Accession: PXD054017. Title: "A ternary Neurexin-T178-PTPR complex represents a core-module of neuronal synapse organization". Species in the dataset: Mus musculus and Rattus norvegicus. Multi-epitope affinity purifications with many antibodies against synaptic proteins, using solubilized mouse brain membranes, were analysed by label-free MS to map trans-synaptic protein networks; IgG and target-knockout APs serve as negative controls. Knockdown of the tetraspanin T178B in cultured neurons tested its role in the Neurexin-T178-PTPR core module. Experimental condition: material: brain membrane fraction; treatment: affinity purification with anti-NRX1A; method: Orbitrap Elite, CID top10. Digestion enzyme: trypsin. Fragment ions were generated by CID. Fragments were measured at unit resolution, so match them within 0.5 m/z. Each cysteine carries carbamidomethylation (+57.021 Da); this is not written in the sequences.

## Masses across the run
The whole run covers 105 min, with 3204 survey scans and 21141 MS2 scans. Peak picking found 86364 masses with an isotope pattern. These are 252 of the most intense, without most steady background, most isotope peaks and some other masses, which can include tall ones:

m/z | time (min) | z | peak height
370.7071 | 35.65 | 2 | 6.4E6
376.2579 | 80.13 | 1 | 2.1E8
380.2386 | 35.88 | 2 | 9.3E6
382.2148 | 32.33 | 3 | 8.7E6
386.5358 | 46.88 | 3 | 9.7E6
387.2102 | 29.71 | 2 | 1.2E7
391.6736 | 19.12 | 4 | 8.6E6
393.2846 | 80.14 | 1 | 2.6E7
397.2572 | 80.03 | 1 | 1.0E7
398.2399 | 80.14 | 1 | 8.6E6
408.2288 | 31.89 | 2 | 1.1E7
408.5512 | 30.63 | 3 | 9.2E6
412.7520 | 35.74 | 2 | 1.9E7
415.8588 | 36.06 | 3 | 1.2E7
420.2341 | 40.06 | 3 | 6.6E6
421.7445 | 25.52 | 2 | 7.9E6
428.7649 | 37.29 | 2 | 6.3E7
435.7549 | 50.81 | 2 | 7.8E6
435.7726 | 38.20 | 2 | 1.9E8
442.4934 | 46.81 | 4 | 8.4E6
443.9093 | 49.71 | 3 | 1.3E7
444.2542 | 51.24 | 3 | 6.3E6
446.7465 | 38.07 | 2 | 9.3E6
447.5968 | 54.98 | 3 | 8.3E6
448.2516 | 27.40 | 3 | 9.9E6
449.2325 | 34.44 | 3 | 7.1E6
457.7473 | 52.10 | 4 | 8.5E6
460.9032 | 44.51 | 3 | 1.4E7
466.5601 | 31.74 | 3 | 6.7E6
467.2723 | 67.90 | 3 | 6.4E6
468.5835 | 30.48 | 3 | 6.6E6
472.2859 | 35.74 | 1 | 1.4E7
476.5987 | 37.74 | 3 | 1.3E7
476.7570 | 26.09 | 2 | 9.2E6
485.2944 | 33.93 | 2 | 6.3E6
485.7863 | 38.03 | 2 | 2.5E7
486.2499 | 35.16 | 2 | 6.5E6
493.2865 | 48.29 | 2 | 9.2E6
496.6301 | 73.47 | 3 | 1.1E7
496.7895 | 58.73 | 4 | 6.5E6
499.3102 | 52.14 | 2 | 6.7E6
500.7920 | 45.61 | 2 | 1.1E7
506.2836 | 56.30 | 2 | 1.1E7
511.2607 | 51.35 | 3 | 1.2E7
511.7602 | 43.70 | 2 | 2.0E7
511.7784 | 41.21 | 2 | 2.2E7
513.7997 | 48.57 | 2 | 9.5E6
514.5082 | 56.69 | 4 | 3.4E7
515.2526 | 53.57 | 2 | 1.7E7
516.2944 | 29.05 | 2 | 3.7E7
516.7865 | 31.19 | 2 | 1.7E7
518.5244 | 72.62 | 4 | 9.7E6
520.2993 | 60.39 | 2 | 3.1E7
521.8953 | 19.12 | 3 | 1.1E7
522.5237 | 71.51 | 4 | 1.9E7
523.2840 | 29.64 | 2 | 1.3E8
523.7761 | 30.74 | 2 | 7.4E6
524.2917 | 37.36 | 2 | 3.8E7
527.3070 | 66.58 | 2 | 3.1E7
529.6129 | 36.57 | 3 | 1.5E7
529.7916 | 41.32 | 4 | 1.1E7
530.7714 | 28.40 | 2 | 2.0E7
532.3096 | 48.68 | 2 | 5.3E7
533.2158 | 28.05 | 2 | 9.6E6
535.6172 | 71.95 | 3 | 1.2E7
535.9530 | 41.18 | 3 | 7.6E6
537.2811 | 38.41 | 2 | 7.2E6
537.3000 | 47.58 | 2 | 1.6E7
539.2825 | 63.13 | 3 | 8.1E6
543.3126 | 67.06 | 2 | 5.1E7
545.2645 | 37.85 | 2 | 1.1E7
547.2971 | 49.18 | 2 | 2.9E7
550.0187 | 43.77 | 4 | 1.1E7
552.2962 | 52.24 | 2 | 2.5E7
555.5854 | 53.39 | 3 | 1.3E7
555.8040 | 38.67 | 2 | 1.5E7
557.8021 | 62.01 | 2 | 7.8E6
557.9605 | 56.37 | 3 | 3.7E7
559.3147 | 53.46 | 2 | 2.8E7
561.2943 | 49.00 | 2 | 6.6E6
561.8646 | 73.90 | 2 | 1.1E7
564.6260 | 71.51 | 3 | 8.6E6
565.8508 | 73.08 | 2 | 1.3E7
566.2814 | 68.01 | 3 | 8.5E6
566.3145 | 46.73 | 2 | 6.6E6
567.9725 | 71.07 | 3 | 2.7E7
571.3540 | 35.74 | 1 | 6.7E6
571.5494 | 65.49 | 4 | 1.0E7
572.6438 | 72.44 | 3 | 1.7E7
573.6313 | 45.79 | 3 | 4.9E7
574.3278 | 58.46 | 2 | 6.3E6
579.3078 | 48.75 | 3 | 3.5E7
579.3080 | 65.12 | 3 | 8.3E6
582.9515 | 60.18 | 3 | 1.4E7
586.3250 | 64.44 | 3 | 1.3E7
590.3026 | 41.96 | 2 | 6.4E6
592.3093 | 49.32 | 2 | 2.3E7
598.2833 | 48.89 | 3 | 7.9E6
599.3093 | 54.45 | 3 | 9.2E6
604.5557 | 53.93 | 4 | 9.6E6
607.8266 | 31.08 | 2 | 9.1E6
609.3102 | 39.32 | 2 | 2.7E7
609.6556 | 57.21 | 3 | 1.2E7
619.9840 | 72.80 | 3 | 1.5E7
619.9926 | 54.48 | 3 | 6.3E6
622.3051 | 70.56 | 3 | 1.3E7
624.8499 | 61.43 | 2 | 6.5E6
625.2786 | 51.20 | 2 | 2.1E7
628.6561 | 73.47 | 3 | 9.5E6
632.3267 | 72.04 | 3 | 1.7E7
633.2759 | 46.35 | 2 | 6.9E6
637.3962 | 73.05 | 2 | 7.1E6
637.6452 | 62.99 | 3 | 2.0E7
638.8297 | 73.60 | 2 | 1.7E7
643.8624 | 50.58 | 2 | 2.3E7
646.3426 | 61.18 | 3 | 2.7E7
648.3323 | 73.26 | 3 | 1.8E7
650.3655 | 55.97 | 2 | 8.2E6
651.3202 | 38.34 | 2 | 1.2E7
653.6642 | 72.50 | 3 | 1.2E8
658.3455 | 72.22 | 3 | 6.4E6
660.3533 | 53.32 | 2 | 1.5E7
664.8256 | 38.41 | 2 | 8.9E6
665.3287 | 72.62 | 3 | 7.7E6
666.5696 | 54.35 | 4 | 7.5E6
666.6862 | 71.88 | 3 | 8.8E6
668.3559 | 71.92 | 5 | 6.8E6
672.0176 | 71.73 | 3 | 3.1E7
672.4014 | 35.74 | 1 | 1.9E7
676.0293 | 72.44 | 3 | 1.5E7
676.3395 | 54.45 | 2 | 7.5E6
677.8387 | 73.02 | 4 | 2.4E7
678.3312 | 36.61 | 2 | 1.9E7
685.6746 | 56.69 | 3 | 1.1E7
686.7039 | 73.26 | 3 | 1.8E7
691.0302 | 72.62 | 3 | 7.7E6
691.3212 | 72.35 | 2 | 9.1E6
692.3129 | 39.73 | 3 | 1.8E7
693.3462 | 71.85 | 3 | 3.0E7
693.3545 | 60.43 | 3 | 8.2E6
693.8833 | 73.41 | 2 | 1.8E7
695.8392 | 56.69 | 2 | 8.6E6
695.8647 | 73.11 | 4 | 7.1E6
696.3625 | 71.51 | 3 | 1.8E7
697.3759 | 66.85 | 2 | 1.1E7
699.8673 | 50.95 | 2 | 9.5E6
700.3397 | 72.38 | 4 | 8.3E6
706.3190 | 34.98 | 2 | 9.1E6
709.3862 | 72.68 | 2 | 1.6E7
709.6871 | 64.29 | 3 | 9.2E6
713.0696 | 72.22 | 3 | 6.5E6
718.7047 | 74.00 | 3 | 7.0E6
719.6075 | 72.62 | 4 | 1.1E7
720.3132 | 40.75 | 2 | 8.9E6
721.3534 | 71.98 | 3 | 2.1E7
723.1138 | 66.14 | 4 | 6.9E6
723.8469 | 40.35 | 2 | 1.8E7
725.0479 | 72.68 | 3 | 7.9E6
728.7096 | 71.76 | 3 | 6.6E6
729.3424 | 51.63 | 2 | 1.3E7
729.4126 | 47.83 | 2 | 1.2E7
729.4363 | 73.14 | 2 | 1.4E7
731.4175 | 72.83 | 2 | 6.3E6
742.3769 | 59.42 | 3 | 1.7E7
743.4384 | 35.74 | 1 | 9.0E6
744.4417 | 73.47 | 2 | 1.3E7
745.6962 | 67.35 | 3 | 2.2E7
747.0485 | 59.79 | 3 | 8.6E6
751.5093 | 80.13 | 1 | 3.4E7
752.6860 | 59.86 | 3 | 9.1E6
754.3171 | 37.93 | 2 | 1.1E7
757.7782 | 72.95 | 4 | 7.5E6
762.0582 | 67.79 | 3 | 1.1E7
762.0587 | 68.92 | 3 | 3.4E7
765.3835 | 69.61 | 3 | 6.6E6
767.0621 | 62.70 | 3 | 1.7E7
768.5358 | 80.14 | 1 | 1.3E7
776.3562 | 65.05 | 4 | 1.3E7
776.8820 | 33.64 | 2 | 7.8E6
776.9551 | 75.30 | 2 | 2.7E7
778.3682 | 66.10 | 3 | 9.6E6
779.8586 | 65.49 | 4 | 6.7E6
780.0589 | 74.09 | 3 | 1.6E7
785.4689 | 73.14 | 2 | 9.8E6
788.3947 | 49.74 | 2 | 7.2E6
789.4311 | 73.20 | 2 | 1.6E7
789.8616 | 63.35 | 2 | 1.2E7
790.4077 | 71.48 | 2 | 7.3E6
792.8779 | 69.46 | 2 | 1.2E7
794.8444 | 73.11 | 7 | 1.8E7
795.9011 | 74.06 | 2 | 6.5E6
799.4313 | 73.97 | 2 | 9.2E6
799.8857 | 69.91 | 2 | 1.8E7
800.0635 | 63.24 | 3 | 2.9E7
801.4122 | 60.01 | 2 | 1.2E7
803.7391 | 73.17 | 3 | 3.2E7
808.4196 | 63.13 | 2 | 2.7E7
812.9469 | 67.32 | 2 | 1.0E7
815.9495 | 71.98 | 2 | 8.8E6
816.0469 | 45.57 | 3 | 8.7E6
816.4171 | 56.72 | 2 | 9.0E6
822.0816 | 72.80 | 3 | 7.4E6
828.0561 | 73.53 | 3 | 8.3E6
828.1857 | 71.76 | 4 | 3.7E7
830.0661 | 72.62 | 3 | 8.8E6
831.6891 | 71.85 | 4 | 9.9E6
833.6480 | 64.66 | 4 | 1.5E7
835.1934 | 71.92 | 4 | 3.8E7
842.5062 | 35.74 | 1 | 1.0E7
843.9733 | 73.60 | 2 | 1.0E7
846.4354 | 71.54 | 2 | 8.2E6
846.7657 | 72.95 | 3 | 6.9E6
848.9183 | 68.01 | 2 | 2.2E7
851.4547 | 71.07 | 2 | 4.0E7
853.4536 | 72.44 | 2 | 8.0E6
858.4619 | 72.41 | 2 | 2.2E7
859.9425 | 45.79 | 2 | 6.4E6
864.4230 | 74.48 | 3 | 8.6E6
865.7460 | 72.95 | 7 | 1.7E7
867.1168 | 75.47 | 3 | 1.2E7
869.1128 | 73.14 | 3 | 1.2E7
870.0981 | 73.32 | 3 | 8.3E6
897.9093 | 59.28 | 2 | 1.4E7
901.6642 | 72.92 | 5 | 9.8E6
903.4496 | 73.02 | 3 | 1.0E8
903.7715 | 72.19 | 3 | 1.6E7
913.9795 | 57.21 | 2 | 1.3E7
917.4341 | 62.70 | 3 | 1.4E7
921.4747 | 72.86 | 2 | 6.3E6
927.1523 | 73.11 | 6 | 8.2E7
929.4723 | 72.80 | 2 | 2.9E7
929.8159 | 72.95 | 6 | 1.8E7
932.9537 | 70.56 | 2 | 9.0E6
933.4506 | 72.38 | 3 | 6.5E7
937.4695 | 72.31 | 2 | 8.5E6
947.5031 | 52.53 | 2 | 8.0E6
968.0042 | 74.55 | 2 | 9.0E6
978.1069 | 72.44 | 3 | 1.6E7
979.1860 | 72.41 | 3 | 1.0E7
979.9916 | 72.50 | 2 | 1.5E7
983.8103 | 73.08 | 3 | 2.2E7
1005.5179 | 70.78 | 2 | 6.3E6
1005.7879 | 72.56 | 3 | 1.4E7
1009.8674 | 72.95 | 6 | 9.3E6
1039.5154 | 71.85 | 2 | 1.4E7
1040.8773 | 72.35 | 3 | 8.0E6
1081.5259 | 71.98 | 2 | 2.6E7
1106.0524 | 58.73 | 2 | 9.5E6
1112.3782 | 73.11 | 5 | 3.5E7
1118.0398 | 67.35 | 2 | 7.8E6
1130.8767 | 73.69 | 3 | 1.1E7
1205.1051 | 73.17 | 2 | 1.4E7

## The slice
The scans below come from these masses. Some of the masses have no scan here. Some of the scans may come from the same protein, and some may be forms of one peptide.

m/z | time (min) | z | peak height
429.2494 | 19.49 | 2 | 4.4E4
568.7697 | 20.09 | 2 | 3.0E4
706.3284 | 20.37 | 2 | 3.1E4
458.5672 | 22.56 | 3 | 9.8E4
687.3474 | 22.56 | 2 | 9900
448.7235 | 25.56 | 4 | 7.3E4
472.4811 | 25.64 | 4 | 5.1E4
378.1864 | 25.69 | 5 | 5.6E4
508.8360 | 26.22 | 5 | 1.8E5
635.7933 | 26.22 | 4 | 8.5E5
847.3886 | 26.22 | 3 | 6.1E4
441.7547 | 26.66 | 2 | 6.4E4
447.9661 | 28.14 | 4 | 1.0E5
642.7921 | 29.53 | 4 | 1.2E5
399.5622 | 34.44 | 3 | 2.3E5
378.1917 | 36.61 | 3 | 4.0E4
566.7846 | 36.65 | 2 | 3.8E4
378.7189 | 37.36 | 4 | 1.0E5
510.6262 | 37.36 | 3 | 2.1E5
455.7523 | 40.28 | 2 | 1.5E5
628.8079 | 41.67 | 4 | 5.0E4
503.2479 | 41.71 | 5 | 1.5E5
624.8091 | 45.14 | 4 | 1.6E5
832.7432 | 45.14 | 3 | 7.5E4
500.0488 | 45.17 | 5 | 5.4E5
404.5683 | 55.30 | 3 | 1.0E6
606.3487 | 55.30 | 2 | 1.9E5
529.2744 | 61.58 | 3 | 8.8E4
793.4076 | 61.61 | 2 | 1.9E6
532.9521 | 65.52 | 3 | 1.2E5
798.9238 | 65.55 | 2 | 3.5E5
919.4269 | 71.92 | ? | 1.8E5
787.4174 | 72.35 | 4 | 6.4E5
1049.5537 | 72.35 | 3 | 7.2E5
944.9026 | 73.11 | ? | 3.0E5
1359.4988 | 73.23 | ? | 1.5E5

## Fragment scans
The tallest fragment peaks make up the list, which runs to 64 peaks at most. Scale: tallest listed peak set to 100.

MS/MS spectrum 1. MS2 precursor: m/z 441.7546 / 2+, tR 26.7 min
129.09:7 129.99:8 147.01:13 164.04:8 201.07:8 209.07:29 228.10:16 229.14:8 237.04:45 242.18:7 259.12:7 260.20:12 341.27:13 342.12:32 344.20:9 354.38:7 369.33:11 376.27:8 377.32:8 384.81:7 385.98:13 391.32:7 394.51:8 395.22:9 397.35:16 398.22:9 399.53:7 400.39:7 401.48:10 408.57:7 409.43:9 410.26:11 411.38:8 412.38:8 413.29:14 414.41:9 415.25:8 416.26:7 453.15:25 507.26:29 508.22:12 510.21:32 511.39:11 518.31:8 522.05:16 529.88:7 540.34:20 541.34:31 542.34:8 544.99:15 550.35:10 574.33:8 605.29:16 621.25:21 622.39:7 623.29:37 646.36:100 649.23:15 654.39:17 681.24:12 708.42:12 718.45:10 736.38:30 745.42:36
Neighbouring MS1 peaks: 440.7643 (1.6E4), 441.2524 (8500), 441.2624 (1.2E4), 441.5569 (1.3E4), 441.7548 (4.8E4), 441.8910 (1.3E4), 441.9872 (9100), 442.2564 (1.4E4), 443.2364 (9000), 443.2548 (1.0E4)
Assignment: HVTDGLLK, confident, 99%
Protein: Sickle tail protein (Skt, A2AQ25)
Assignments: [(129.09, "y1-H2O"), (147.01, "y1"), (209.07, "a2"), (237.04, "b2"), (242.18, "y2-H2O"), (260.20, "y2"), (413.29, "y4-NH3"), (453.15, "b4"), (510.21, "b5"), (511.39, "b5 13C"), (605.29, "b6-H2O"), (623.29, "b6"), (646.36, "y6"), (708.42, "a7"), (718.45, "b7-H2O"), (736.38, "b7"), (745.42, "y7")]

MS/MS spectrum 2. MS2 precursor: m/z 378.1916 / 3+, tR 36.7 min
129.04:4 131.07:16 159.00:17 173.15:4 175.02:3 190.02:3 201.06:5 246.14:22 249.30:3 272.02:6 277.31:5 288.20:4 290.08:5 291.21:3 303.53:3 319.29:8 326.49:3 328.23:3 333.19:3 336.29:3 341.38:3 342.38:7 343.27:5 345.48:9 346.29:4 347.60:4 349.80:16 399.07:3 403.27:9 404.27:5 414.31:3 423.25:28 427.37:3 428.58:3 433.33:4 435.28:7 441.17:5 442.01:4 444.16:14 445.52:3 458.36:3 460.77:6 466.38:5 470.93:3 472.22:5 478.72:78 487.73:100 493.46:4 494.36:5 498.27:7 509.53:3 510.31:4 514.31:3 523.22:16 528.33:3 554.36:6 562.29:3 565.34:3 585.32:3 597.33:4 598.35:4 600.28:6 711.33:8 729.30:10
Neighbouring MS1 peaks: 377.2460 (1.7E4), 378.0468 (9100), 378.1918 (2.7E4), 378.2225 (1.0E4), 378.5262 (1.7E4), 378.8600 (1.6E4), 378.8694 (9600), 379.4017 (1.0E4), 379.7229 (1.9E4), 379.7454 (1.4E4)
Assignment: SAEFSIHDVK, confident, 99%
Protein: Sickle tail protein (Skt, A2AQ25)
Assignments: [(131.07, "a2"), (159.00, "b2"), (246.14, "y2"), (288.20, "b3"), (349.80, "y6^2+"), (423.25, "y7^2+"), (444.16, "b8^2+"), (478.72, "y8-H2O^2+"), (487.73, "y8^2+"), (498.27, "y4"), (523.22, "y9^2+")]

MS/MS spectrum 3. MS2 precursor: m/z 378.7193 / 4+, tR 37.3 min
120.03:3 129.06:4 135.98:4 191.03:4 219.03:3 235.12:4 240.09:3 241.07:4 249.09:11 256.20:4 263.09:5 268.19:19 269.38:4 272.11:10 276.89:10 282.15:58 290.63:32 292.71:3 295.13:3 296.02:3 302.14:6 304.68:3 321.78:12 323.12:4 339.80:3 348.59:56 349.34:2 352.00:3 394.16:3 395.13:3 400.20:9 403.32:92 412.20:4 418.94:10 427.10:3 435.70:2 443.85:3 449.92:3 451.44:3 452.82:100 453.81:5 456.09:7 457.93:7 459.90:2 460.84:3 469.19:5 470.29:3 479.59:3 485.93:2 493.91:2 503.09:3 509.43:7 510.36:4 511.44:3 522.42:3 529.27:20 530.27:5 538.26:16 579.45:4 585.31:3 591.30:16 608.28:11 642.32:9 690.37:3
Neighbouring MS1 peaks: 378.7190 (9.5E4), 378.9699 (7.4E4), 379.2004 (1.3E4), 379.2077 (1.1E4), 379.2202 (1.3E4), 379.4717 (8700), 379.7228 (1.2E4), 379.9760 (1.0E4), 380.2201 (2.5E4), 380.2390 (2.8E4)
Assignment: KEPGT[Dehydrated]LVYIEKPR, fairly confident, 85%; or something unlisted, doubtful, 15%
Protein: Sickle tail protein (Skt, A2AQ25)
Assignments: [(135.98, "imm(Y)"), (240.09, "b2-H2O"), (241.07, "b2-NH3"), (272.11, "y2"), (321.78, "y5^2+"), (400.20, "y3"), (403.32, "y6^2+"), (412.20, "b4"), (418.94, "y11^3+"), (435.70, "b8^2+"), (452.82, "y7^2+"), (529.27, "y4"), (530.27, "y4 13C"), (591.30, "b6-NH3"), (608.28, "b6"), (642.32, "y5")]

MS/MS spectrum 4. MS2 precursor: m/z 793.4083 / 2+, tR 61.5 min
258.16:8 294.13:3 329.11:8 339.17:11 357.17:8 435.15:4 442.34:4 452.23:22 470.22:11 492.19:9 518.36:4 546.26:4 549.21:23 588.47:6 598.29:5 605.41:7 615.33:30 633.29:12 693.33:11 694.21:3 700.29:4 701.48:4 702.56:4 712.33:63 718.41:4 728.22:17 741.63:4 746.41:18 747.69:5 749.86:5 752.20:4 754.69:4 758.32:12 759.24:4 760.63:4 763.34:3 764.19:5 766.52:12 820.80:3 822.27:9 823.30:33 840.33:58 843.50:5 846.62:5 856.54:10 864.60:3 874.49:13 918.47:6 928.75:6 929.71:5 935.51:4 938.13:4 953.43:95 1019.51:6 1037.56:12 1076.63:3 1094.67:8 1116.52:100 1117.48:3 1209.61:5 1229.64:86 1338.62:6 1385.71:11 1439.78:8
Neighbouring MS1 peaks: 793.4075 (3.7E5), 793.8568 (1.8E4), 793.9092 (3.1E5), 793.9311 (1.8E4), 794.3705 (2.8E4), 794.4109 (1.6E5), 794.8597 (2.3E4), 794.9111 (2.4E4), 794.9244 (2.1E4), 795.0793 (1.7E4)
Assignment: SLGVLYLQYGDETK, confident, 99%
Protein: Sickle tail protein (Skt, A2AQ25)
Assignments: [(258.16, "b3"), (329.11, "a4"), (339.17, "b4-H2O"), (357.17, "b4"), (442.34, "a5"), (452.23, "b5-H2O"), (470.22, "b5"), (492.19, "y4"), (549.21, "y5"), (605.41, "a6"), (615.33, "b6-H2O"), (633.29, "b6"), (693.33, "y12^2+"), (712.33, "y6"), (718.41, "a7"), (746.41, "b7"), (749.86, "y13^2+"), (822.27, "y7-H2O"), (823.30, "y7-NH3"), (840.33, "y7"), (856.54, "b8-H2O"), (874.49, "b8"), (935.51, "y8-H2O"), (953.43, "y8"), (1019.51, "b9-H2O"), (1037.56, "b9"), (1076.63, "b10-H2O"), (1094.67, "b10"), (1116.52, "y9"), (1117.48, "y9 13C"), (1209.61, "b11"), (1229.64, "y10"), (1338.62, "b12"), (1385.71, "y12"), (1439.78, "b13")]

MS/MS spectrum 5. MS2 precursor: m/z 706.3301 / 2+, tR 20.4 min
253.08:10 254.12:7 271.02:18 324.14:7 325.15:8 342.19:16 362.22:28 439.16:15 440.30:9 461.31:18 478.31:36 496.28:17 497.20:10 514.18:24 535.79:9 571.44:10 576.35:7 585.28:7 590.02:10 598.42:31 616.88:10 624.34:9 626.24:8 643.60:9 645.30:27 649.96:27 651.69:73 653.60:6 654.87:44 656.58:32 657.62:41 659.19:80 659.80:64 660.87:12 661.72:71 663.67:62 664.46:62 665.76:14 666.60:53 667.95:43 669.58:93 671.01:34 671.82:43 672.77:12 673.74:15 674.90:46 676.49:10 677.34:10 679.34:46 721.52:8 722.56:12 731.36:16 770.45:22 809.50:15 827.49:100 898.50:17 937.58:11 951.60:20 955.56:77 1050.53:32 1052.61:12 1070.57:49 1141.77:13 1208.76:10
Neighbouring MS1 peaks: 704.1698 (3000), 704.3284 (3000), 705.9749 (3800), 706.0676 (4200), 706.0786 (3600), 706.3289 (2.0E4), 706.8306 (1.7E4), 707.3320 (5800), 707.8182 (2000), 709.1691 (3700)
Assignment: [Formyl]-NQADGAGTAHVSAGK, tentative, 60%; or something unlisted, tentative, 40%
Protein: Sickle tail protein (Skt, A2AQ25), if the peptide is right
Assignments: [(253.08, "b2-H2O"), (271.02, "b2"), (324.14, "b3-H2O"), (325.15, "b3-NH3"), (342.19, "b3"), (362.22, "y4"), (439.16, "b4-H2O"), (461.31, "y5"), (478.31, "y11^2+"), (496.28, "b5-H2O"), (514.18, "b5"), (535.79, "y12^2+"), (571.44, "y13^2+"), (585.28, "b6"), (598.42, "y6"), (624.34, "b7-H2O"), (669.58, "y7"), (770.45, "y8"), (809.50, "y9-H2O"), (827.49, "y9"), (898.50, "y10"), (937.58, "y11-H2O"), (951.60, "b10"), (955.56, "y11"), (1050.53, "b11"), (1052.61, "y12-H2O"), (1070.57, "y12")]

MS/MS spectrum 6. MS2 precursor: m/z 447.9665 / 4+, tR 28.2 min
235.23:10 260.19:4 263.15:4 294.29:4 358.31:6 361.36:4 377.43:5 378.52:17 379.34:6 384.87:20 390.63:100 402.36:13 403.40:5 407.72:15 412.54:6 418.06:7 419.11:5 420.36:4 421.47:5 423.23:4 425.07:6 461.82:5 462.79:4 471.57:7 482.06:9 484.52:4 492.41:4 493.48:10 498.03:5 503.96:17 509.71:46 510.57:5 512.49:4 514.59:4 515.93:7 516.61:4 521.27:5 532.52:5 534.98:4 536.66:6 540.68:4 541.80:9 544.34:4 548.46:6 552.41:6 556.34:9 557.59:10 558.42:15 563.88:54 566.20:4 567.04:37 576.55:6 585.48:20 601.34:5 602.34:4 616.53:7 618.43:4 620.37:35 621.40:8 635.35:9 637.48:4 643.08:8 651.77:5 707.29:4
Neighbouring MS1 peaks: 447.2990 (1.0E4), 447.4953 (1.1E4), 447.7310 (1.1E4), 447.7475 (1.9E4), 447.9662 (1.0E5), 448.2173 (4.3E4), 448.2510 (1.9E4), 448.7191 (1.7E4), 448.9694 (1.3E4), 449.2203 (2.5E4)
Assignment: VYNKDPSHAFNHMTK, confident, 99%
Protein: Sickle tail protein (Skt, A2AQ25)
Assignments: [(235.23, "a2"), (263.15, "b2"), (390.63, "y10^3+"), (493.48, "y8^2+"), (509.71, "y13^3+"), (563.88, "y14^3+"), (585.48, "y10^2+"), (620.37, "b5"), (621.40, "b5 13C"), (643.08, "y11^2+")]

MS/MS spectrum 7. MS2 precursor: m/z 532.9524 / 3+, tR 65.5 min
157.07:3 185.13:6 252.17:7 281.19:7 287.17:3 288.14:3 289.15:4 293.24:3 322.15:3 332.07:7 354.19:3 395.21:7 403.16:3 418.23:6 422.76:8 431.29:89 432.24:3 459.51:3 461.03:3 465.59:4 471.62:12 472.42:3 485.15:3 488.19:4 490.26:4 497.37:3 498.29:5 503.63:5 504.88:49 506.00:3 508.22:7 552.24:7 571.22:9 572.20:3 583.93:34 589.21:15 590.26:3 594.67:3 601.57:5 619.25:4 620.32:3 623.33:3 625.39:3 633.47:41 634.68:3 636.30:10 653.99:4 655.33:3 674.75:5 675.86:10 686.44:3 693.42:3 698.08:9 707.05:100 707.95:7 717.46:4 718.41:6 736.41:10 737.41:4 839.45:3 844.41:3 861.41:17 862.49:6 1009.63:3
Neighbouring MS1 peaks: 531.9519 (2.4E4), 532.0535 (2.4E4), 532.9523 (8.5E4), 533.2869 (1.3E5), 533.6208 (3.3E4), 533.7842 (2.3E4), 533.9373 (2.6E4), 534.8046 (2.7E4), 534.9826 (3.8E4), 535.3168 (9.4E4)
Assignment: ALFVSAFPQQLTM[Oxidation]K, confident, 99%
Protein: Sickle tail protein (Skt, A2AQ25)
Assignments: [(157.07, "a2"), (185.13, "b2"), (332.07, "b3"), (395.21, "y3"), (431.29, "y7^2+ or b4"), (504.88, "y8^2+"), (508.22, "y4"), (571.22, "b6-H2O"), (572.20, "b6-H2O 13C"), (583.93, "y10^2+"), (589.21, "b6"), (590.26, "b6 13C"), (619.25, "y5-NH3"), (633.47, "y11^2+"), (636.30, "y5"), (698.08, "y12-H2O^2+"), (707.05, "y12^2+"), (736.41, "b7"), (737.41, "b7 13C"), (861.41, "y7"), (862.49, "y7 13C")]

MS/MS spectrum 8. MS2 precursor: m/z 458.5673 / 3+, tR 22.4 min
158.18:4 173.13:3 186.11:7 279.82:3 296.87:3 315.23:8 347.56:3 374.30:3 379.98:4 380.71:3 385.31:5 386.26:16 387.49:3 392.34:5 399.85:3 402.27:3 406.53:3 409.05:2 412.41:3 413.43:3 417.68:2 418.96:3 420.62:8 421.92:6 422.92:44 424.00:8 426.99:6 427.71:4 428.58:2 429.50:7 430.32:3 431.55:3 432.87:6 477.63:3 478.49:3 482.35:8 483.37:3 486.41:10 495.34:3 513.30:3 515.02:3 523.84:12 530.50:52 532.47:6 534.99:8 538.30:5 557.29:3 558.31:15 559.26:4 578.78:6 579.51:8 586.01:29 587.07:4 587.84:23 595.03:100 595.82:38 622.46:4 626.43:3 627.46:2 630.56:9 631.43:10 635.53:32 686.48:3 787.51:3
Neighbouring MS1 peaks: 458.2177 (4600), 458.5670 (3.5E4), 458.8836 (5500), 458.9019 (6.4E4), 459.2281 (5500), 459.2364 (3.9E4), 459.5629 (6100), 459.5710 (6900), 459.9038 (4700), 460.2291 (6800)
Assignment: NAESQPHQPPLR, confident, 99%
Protein: Regulating synaptic membrane exocytosis 1 (Rims1, A0ABK0LJI6, Rattus norvegicus)
Assignments: [(186.11, "b2"), (315.23, "b3"), (402.27, "b4"), (422.92, "y7^2+"), (482.35, "y4"), (483.37, "y4 13C"), (486.41, "b9-H2O^2+"), (530.50, "y9^2+"), (586.01, "y10-H2O^2+"), (595.03, "y10^2+"), (630.56, "y11^2+")]

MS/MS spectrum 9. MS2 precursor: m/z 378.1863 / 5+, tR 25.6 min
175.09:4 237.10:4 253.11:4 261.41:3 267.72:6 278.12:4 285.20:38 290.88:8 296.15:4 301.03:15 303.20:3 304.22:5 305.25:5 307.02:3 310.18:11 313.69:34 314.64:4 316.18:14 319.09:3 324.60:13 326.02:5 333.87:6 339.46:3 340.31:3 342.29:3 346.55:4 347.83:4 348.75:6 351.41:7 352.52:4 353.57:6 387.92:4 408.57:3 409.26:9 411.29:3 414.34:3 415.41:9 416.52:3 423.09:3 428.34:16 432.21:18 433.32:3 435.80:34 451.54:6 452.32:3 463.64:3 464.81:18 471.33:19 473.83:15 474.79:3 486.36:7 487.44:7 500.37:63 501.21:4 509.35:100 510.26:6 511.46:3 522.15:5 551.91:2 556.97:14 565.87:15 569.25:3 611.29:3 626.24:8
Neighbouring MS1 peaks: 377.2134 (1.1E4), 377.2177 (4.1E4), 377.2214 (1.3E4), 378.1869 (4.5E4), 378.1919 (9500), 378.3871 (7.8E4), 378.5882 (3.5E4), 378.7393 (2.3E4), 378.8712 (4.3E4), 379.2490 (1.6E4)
Assignment: [Gln->pyro-Glu]-QKYPHHATAIMGHQER, confident, 99%
Protein: Sickle tail protein (Skt, A2AQ25)
Assignments: [(175.09, "y1"), (285.20, "y4^2+"), (304.22, "y2"), (313.69, "y5^2+"), (316.18, "b8^3+"), (432.21, "y3"), (433.32, "y3 13C"), (435.80, "y7^2+"), (464.81, "b8-H2O^2+"), (471.33, "y8^2+"), (473.83, "b8^2+"), (500.37, "b4 or b9-H2O^2+"), (509.35, "b9^2+"), (556.97, "b10-H2O^2+ or y10^2+"), (565.87, "b10^2+"), (569.25, "y4"), (626.24, "y5")]

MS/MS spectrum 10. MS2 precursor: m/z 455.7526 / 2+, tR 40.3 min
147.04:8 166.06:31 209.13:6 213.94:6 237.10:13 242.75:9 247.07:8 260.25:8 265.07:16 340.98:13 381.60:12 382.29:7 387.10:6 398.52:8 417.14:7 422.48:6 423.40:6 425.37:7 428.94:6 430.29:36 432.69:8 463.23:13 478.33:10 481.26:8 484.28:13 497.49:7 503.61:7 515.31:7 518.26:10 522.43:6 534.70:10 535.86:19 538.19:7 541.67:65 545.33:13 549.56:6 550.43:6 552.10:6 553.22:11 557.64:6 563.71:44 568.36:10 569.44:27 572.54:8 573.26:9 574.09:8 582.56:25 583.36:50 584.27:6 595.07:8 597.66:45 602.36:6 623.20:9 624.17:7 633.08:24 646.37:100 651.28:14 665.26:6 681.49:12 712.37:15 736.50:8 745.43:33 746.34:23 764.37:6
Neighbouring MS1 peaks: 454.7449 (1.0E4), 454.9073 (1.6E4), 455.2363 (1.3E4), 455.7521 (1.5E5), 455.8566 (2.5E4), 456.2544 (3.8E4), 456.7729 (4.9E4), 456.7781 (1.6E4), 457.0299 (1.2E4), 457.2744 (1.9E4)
Against scan 1, this peptide measures about 28.00 Da heavier. The peaks in common include that scan's y1, y2, y6 and y7. Moved by the same mass: that scan's b2 to 265.07, b4 to 481.26, b5 to 538.19, b6 to 651.28, b7 to 764.37.
Assignment: [Formyl]-HVTDGLLK, fairly confident, 85%; or something unlisted, doubtful, 15%
Protein: Sickle tail protein (Skt, A2AQ25)
Assignments: [(147.04, "y1"), (166.06, "b1"), (237.10, "a2"), (247.07, "b2-H2O"), (260.25, "y2"), (265.07, "b2"), (430.29, "y4"), (463.23, "b4-H2O"), (481.26, "b4"), (538.19, "b5"), (545.33, "y5"), (646.37, "y6"), (651.28, "b6"), (745.43, "y7"), (764.37, "b7")]

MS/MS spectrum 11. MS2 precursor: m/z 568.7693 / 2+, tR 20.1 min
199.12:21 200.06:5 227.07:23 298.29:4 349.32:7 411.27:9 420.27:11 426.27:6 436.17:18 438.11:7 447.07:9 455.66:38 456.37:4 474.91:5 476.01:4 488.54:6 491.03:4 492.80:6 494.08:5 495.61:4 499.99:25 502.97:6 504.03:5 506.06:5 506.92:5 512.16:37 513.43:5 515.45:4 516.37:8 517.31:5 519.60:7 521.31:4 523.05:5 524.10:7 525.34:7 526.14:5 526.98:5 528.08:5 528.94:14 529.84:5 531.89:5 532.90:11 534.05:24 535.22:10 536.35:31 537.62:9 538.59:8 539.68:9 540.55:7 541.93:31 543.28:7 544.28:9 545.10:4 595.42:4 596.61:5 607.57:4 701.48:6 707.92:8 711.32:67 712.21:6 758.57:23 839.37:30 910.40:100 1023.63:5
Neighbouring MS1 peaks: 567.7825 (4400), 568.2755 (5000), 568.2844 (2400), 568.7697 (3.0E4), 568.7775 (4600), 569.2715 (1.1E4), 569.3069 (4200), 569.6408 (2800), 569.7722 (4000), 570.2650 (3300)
Assignment: ILAQCDSSSR, confident, 99%
Protein: Isoform 8 of SH3 and multiple ankyrin repeat domains protein 3 (Shank3, Q4ACU6-9) (or a close relative)
Assignments: [(199.12, "a2"), (227.07, "b2"), (298.29, "b3"), (349.32, "y3"), (411.27, "y7-H2O^2+"), (420.27, "y7^2+"), (426.27, "b4"), (436.17, "y4"), (455.66, "y8^2+"), (512.16, "y9^2+"), (701.48, "b6"), (711.32, "y6"), (712.21, "y6 13C"), (839.37, "y7"), (910.40, "y8")]

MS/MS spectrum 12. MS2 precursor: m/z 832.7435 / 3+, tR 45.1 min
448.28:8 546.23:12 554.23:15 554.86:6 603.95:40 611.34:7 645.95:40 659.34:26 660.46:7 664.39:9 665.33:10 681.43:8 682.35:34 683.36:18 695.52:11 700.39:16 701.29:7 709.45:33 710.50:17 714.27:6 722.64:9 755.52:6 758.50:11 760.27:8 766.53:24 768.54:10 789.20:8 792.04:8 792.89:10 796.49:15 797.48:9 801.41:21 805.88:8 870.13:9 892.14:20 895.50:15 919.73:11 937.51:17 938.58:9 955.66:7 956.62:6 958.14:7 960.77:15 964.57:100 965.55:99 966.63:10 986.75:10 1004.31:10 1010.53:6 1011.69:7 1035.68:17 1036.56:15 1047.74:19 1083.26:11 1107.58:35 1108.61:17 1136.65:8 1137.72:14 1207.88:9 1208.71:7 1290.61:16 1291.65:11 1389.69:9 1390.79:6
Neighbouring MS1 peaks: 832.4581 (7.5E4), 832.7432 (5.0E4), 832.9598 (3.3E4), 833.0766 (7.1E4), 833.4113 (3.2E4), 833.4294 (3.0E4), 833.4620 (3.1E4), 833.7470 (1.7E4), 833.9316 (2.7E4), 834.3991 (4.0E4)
Assignment: MSIASSHGGHPLDVPDHVIAYHR, confident, 99%
Protein: Sickle tail protein (Skt, A2AQ25)
Assignments: [(448.28, "y7^2+"), (546.23, "y4"), (603.95, "y10^2+"), (645.95, "b13^2+"), (659.34, "y5"), (660.46, "y5 13C"), (695.52, "b14^2+"), (714.27, "b7"), (722.64, "y20^3+"), (758.50, "y6"), (760.27, "y21^3+"), (766.53, "y13^2+"), (789.20, "y22^3+"), (801.41, "b16^2+"), (870.13, "b17^2+"), (892.14, "y16^2+"), (895.50, "y7"), (919.73, "b18^2+"), (960.77, "y17^2+"), (1004.31, "y18^2+"), (1010.53, "y8"), (1011.69, "b20^2+"), (1047.74, "y19^2+"), (1083.26, "y20^2+"), (1107.58, "y9"), (1108.61, "y9 13C"), (1290.61, "b13"), (1291.65, "b13 13C"), (1389.69, "b14"), (1390.79, "b14 13C")]

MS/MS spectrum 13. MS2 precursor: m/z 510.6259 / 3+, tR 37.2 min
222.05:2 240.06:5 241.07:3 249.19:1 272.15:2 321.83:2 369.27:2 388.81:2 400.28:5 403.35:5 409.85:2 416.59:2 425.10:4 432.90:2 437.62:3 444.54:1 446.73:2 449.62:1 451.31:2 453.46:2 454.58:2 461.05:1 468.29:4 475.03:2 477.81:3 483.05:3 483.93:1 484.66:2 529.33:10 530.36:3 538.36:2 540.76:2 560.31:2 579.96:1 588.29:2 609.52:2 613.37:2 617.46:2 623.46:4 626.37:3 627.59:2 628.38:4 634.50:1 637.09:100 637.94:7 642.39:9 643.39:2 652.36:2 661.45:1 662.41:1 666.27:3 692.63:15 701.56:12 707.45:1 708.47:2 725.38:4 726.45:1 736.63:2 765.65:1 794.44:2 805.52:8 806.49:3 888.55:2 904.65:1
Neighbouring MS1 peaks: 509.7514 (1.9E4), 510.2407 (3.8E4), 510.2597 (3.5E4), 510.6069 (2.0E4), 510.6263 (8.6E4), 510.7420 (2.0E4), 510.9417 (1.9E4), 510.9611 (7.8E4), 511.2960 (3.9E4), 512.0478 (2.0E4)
Relative to scan 3, the neutral mass is about 18.01 Da heavier. Shared peaks include that scan's y2, y3, y4, y5, y5^2+ and y6^2+. Shifted by that mass: that scan's b6 to 626.37.
Assignment: KEPGTLVYIEKPR, confident, 99%
Protein: Sickle tail protein (Skt, A2AQ25)
Assignments: [(272.15, "y2"), (321.83, "y5^2+"), (400.28, "y3"), (403.35, "y6^2+"), (529.33, "y4"), (530.36, "y4 13C"), (588.29, "y10^2+"), (626.37, "b6"), (637.09, "y11^2+"), (642.39, "y5"), (643.39, "y5 13C"), (692.63, "y12-H2O^2+"), (701.56, "y12^2+"), (725.38, "b7"), (726.45, "b7 13C"), (805.52, "y6"), (806.49, "y6 13C")]

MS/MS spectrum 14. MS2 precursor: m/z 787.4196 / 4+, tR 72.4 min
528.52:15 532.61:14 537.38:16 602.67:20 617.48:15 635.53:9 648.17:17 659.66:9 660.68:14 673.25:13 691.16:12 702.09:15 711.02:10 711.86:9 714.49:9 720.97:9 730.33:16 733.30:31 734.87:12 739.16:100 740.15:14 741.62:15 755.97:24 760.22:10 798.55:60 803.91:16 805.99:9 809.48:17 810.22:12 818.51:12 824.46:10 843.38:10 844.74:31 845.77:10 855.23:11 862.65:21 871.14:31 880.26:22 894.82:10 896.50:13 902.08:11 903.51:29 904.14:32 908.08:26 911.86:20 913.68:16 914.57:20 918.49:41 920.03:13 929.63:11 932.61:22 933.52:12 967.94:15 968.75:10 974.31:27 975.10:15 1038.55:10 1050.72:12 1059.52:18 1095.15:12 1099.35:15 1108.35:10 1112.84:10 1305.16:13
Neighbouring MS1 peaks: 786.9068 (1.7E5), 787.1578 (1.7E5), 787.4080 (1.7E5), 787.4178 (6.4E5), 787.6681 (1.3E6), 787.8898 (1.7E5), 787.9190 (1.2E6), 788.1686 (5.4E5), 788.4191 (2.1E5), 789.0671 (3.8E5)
Assignment: VLGSVEFSLPPSQPLPAGTSPIHTSLLDMR, fairly confident, 90%
Protein: Sickle tail protein (Skt, A2AQ25)
Assignments: [(635.53, "y11^2+"), (714.49, "y13^2+ or b7-H2O"), (739.16, "y21^3+"), (798.55, "y15^2+"), (903.51, "y17^2+"), (914.57, "b9-H2O"), (932.61, "b9"), (933.52, "b9 13C"), (1059.52, "y20^2+"), (1108.35, "y21^2+")]

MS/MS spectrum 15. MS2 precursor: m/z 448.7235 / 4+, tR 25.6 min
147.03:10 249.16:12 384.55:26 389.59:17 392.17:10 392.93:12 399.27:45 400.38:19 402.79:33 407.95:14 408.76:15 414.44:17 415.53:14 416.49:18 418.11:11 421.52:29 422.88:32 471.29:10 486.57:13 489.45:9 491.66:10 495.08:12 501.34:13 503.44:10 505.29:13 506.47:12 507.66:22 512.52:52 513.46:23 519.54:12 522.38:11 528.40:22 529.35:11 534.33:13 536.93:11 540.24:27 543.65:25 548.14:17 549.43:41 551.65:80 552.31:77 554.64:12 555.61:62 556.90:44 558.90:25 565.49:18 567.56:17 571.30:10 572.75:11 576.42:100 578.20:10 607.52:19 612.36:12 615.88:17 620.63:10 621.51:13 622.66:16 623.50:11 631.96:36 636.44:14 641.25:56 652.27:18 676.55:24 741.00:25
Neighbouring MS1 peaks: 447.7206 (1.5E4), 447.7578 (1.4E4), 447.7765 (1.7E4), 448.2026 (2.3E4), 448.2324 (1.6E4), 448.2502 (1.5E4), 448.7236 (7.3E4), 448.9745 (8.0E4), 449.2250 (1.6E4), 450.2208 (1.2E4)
Assignment: RQNLEHYNGKEFEK, confident, 99%
Protein: Sickle tail protein (Skt, A2AQ25)
Assignments: [(147.03, "y1"), (399.27, "b3"), (471.29, "b7^2+"), (512.52, "b4"), (513.46, "b4 13C"), (528.40, "b8^2+"), (534.33, "y4-H2O"), (549.43, "b13^3+"), (552.31, "y4"), (556.90, "b9^2+"), (576.42, "y9^2+"), (641.25, "b5 or y10^2+")]

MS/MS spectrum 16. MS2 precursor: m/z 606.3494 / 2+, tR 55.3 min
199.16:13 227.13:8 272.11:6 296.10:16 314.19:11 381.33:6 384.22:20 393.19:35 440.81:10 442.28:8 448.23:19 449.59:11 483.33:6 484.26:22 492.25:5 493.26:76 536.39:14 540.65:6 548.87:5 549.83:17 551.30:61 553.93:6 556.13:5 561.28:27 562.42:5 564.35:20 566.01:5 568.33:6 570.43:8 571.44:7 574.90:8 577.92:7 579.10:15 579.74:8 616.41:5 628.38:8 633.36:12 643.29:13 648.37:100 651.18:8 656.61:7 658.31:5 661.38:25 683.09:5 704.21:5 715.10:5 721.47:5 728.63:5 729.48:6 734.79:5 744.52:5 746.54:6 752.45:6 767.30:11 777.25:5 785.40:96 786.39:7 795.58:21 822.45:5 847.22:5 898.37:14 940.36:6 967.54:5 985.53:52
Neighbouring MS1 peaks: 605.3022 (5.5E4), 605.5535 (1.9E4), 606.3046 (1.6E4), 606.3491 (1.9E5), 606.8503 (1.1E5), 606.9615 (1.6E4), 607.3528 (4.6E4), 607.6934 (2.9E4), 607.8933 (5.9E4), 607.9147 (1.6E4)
Assignment: LISLHSLCLR, confident, 99%
Protein: Leucine-rich repeat transmembrane neuronal protein 1 (Lrrtm1, Q8K377)
Assignments: [(199.16, "a2"), (227.13, "b2"), (296.10, "b3-H2O"), (314.19, "b3"), (384.22, "y6-H2O^2+"), (393.19, "y6^2+"), (440.81, "y7-H2O^2+"), (448.23, "y3"), (484.26, "y8-H2O^2+"), (493.26, "y8^2+"), (536.39, "a5"), (549.83, "y9^2+"), (561.28, "y4"), (562.42, "y4 13C"), (564.35, "b5"), (633.36, "b6-H2O"), (648.37, "y5"), (746.54, "b7-H2O"), (767.30, "y6-H2O"), (785.40, "y6"), (786.39, "y6 13C"), (898.37, "y7"), (967.54, "y8-H2O"), (985.53, "y8")]

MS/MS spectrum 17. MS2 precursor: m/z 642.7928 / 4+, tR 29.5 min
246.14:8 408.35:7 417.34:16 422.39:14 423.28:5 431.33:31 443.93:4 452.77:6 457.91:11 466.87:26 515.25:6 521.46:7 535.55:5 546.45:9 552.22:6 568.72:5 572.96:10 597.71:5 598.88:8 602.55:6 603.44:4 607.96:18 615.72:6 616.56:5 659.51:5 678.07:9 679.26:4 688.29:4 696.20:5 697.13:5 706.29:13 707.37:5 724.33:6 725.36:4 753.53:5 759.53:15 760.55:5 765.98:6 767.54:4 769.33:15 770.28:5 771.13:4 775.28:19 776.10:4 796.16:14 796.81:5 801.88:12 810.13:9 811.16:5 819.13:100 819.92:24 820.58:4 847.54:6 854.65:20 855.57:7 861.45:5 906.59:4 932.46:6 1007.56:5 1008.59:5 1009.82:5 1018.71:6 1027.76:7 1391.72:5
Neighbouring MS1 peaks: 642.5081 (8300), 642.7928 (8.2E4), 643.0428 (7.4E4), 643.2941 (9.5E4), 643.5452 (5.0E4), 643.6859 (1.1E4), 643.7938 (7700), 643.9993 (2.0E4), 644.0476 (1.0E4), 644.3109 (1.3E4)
Assignment: [Formyl]-HQEETAHAPGQPLHCSTGSPGDVK, fairly confident, 85%; or something unlisted, doubtful, 15%
Protein: Sickle tail protein (Skt, A2AQ25)
Assignments: [(246.14, "y2"), (422.39, "b7-H2O^2+"), (431.33, "b7^2+"), (457.91, "b8-H2O^2+"), (466.87, "b8^2+"), (546.45, "y16^3+"), (552.22, "b4"), (572.96, "y11^2+"), (598.88, "b11-H2O^2+"), (607.96, "b11^2+"), (659.51, "y7"), (678.07, "y13^2+"), (706.29, "b6-H2O"), (707.37, "b6-H2O 13C"), (724.33, "b6"), (769.33, "b22-H2O^3+ or b22-NH3^3+"), (775.28, "b22^3+"), (801.88, "y23^3+"), (810.13, "y16-H2O^2+"), (819.13, "y16^2+"), (847.54, "y9"), (854.65, "y17^2+"), (932.46, "b8"), (1007.56, "y10")]

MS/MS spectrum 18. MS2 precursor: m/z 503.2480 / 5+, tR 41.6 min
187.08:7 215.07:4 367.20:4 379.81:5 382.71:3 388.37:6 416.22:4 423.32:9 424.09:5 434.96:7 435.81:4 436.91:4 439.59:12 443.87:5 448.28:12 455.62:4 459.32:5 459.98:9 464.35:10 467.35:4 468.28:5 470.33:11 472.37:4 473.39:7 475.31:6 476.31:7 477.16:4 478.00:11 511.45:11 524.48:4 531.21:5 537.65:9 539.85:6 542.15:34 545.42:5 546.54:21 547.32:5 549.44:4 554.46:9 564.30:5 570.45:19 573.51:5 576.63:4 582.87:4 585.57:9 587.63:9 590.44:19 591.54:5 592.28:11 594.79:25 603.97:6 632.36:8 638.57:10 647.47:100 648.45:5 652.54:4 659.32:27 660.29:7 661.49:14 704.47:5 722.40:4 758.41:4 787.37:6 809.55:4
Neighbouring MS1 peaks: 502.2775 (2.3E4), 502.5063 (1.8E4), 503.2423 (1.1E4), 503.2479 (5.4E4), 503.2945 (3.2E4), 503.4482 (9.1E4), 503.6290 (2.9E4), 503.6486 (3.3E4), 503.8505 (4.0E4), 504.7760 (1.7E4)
Relative to scan 12, the neutral mass is about 15.99 Da heavier. Shared peaks include scan 12's y5, y6 and y7^2+.
Assignment: M[Oxidation]SIASSHGGHPLDVPDHVIAYHR, confident, 98%
Protein: Sickle tail protein (Skt, A2AQ25)
Assignments: [(448.28, "y7^2+"), (475.31, "y3"), (511.45, "y13^3+"), (554.46, "y9^2+"), (659.32, "y5"), (660.29, "y5 13C"), (661.49, "y11^2+"), (758.41, "y6"), (787.37, "b8")]

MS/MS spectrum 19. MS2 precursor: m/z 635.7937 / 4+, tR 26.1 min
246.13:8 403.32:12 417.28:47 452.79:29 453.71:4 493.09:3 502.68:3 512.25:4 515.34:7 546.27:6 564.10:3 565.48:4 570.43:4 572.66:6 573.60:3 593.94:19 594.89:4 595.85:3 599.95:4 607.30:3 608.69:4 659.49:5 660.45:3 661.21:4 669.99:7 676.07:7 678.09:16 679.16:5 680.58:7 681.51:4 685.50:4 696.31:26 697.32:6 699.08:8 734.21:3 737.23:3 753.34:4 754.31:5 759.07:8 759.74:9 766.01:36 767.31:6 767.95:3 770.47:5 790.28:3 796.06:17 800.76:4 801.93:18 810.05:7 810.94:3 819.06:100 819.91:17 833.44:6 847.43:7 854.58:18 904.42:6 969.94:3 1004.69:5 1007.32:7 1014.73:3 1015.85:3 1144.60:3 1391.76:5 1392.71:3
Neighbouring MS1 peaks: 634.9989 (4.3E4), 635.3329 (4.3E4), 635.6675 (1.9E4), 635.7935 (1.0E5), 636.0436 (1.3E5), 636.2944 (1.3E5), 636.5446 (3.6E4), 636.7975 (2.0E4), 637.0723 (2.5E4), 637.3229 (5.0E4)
Against scan 17, the neutral mass is about 28.00 Da lighter. Recurring here: scan 17's y2, y7, y13^2+, y16^2+, y17^2+ and y23^3+. Shifted by that mass, divided by the ion's charge: scan 17's b6 to 696.31, b7^2+ to 417.28, b8 to 904.42, b8^2+ to 452.79, b11^2+ to 593.94.
Assignment: HQEETAHAPGQPLHCSTGSPGDVK, confident, 99%
Protein: Sickle tail protein (Skt, A2AQ25)
Assignments: [(246.13, "y2"), (417.28, "b7^2+"), (452.79, "b8^2+"), (515.34, "y5"), (593.94, "b11^2+"), (607.30, "b5-H2O"), (659.49, "y7"), (660.45, "y7 13C"), (678.09, "y13^2+"), (696.31, "b6"), (697.32, "b6 13C"), (699.08, "b13^2+"), (766.01, "b22^3+"), (767.31, "b14^2+"), (770.47, "y15^2+"), (796.06, "y23-H2O^3+ or y23-NH3^3+"), (801.93, "y23^3+"), (819.06, "y16^2+"), (833.44, "b7"), (854.58, "y17^2+"), (904.42, "b8"), (969.94, "b18^2+"), (1144.60, "y11")]

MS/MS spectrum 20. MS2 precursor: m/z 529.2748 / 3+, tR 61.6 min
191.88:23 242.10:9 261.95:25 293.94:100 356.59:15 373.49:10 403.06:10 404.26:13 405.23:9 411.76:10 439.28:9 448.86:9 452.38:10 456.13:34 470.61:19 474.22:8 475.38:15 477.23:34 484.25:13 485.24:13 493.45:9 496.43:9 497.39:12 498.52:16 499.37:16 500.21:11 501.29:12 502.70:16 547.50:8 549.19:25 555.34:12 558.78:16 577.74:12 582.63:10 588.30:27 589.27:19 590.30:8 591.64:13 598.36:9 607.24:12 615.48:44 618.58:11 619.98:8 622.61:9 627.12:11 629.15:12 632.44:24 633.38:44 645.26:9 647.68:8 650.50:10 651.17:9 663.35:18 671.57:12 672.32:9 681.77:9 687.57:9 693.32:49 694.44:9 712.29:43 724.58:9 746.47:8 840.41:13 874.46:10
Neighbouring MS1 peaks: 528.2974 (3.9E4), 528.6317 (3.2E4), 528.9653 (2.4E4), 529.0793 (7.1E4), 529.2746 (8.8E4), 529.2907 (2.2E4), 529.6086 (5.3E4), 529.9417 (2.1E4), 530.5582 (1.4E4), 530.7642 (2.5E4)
Same neutral mass as scan 4, in a different charge state and at about the same time. The peaks in common include scan 4's b6, b7, b8, y5, y6, y7 and y12^2+.
Assignment: SLGVLYLQYGDETK, confident, 99%
Protein: Sickle tail protein (Skt, A2AQ25)
Assignments: [(474.22, "y4-H2O"), (477.23, "y8^2+"), (549.19, "y5"), (558.78, "y9^2+"), (615.48, "y10^2+"), (633.38, "b6"), (693.32, "y12^2+"), (712.29, "y6"), (746.47, "b7"), (840.41, "y7"), (874.46, "b8")]

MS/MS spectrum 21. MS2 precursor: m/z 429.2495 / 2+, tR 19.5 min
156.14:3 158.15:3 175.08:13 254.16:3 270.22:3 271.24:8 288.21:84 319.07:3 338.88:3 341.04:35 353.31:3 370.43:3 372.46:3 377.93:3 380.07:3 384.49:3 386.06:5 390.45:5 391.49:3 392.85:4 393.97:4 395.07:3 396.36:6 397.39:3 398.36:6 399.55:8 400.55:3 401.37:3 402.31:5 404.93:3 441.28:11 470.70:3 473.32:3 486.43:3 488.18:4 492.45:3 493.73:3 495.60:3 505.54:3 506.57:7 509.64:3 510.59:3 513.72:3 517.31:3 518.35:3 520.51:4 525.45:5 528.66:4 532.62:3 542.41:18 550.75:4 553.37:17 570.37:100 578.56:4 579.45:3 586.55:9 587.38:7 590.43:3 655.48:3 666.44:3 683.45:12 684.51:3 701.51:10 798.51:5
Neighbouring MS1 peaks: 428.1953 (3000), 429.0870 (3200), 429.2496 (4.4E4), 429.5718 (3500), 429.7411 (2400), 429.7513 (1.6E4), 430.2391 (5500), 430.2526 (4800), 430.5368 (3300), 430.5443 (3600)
Assignment: RNVAELR, confident, 99%
Protein: Sickle tail protein (Skt, A2AQ25)
Assignments: [(158.15, "y1-NH3"), (175.08, "y1"), (254.16, "b2-NH3"), (270.22, "y2-H2O"), (271.24, "b2"), (288.21, "y2"), (353.31, "b3-NH3"), (441.28, "b4"), (542.41, "a5"), (553.37, "b5-NH3"), (570.37, "b5"), (666.44, "b6-NH3"), (683.45, "b6"), (701.51, "y6")]

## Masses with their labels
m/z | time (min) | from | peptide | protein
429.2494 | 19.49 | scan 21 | RNVAELR | Skt
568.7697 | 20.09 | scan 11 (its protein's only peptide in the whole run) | ILAQCDSSSR | Shank3 (or a close relative) (rests on one peptide)
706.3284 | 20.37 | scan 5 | [Formyl]-NQADGAGTAHVSAGK (uncertain) | Skt, if the peptide is right
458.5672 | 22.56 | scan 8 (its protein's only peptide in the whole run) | NAESQPHQPPLR | Rims1 (rests on one peptide)
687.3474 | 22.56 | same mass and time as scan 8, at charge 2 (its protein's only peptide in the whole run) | NAESQPHQPPLR | Rims1 (rests on one peptide)
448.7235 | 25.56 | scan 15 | RQNLEHYNGKEFEK | Skt
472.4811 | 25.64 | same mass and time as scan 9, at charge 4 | [Gln->pyro-Glu]-QKYPHHATAIMGHQER | Skt
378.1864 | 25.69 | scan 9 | [Gln->pyro-Glu]-QKYPHHATAIMGHQER | Skt
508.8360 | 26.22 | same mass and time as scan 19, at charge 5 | HQEETAHAPGQPLHCSTGSPGDVK | Skt
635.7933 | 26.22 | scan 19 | HQEETAHAPGQPLHCSTGSPGDVK | Skt
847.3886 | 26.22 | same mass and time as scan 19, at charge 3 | HQEETAHAPGQPLHCSTGSPGDVK | Skt
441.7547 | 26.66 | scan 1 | HVTDGLLK | Skt
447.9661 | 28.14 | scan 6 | VYNKDPSHAFNHMTK | Skt
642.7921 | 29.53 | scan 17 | [Formyl]-HQEETAHAPGQPLHCSTGSPGDVK | Skt
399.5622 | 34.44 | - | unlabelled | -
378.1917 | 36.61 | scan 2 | SAEFSIHDVK | Skt
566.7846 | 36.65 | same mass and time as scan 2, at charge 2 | SAEFSIHDVK | Skt
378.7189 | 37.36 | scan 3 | KEPGT[Dehydrated]LVYIEKPR | Skt
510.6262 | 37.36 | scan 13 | KEPGTLVYIEKPR | Skt
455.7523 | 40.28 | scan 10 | [Formyl]-HVTDGLLK | Skt
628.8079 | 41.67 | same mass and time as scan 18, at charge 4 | M[Oxidation]SIASSHGGHPLDVPDHVIAYHR | Skt
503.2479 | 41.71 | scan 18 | M[Oxidation]SIASSHGGHPLDVPDHVIAYHR | Skt
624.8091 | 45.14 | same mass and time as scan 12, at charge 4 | MSIASSHGGHPLDVPDHVIAYHR | Skt
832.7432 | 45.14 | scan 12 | MSIASSHGGHPLDVPDHVIAYHR | Skt
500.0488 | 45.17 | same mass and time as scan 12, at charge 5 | MSIASSHGGHPLDVPDHVIAYHR | Skt
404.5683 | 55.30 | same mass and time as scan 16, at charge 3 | LISLHSLCLR | Lrrtm1
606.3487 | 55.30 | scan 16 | LISLHSLCLR | Lrrtm1
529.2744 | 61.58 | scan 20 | SLGVLYLQYGDETK | Skt
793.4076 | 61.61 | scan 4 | SLGVLYLQYGDETK | Skt
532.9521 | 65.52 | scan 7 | ALFVSAFPQQLTM[Oxidation]K | Skt
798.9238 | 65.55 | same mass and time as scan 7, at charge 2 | ALFVSAFPQQLTM[Oxidation]K | Skt
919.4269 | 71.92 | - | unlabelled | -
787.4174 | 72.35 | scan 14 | VLGSVEFSLPPSQPLPAGTSPIHTSLLDMR | Skt
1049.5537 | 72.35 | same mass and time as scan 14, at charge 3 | VLGSVEFSLPPSQPLPAGTSPIHTSLLDMR | Skt
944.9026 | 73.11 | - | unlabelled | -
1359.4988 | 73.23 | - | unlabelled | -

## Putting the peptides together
- Scans 1, 2, 3, 4, 6, 7, 9, 10, 12, 13, 14, 15, 17, 18, 19, 20 and 21: 12 peptides of Sickle tail protein (Skt, A2AQ25). These scans cover residues 99-114, 183-196, 212-225, 261-275, 404-426, 513-525, 621-657, 820-827, 851-874, 981-994 and 1330-1339 of its 1946 residues. Scan 5 may belong here too.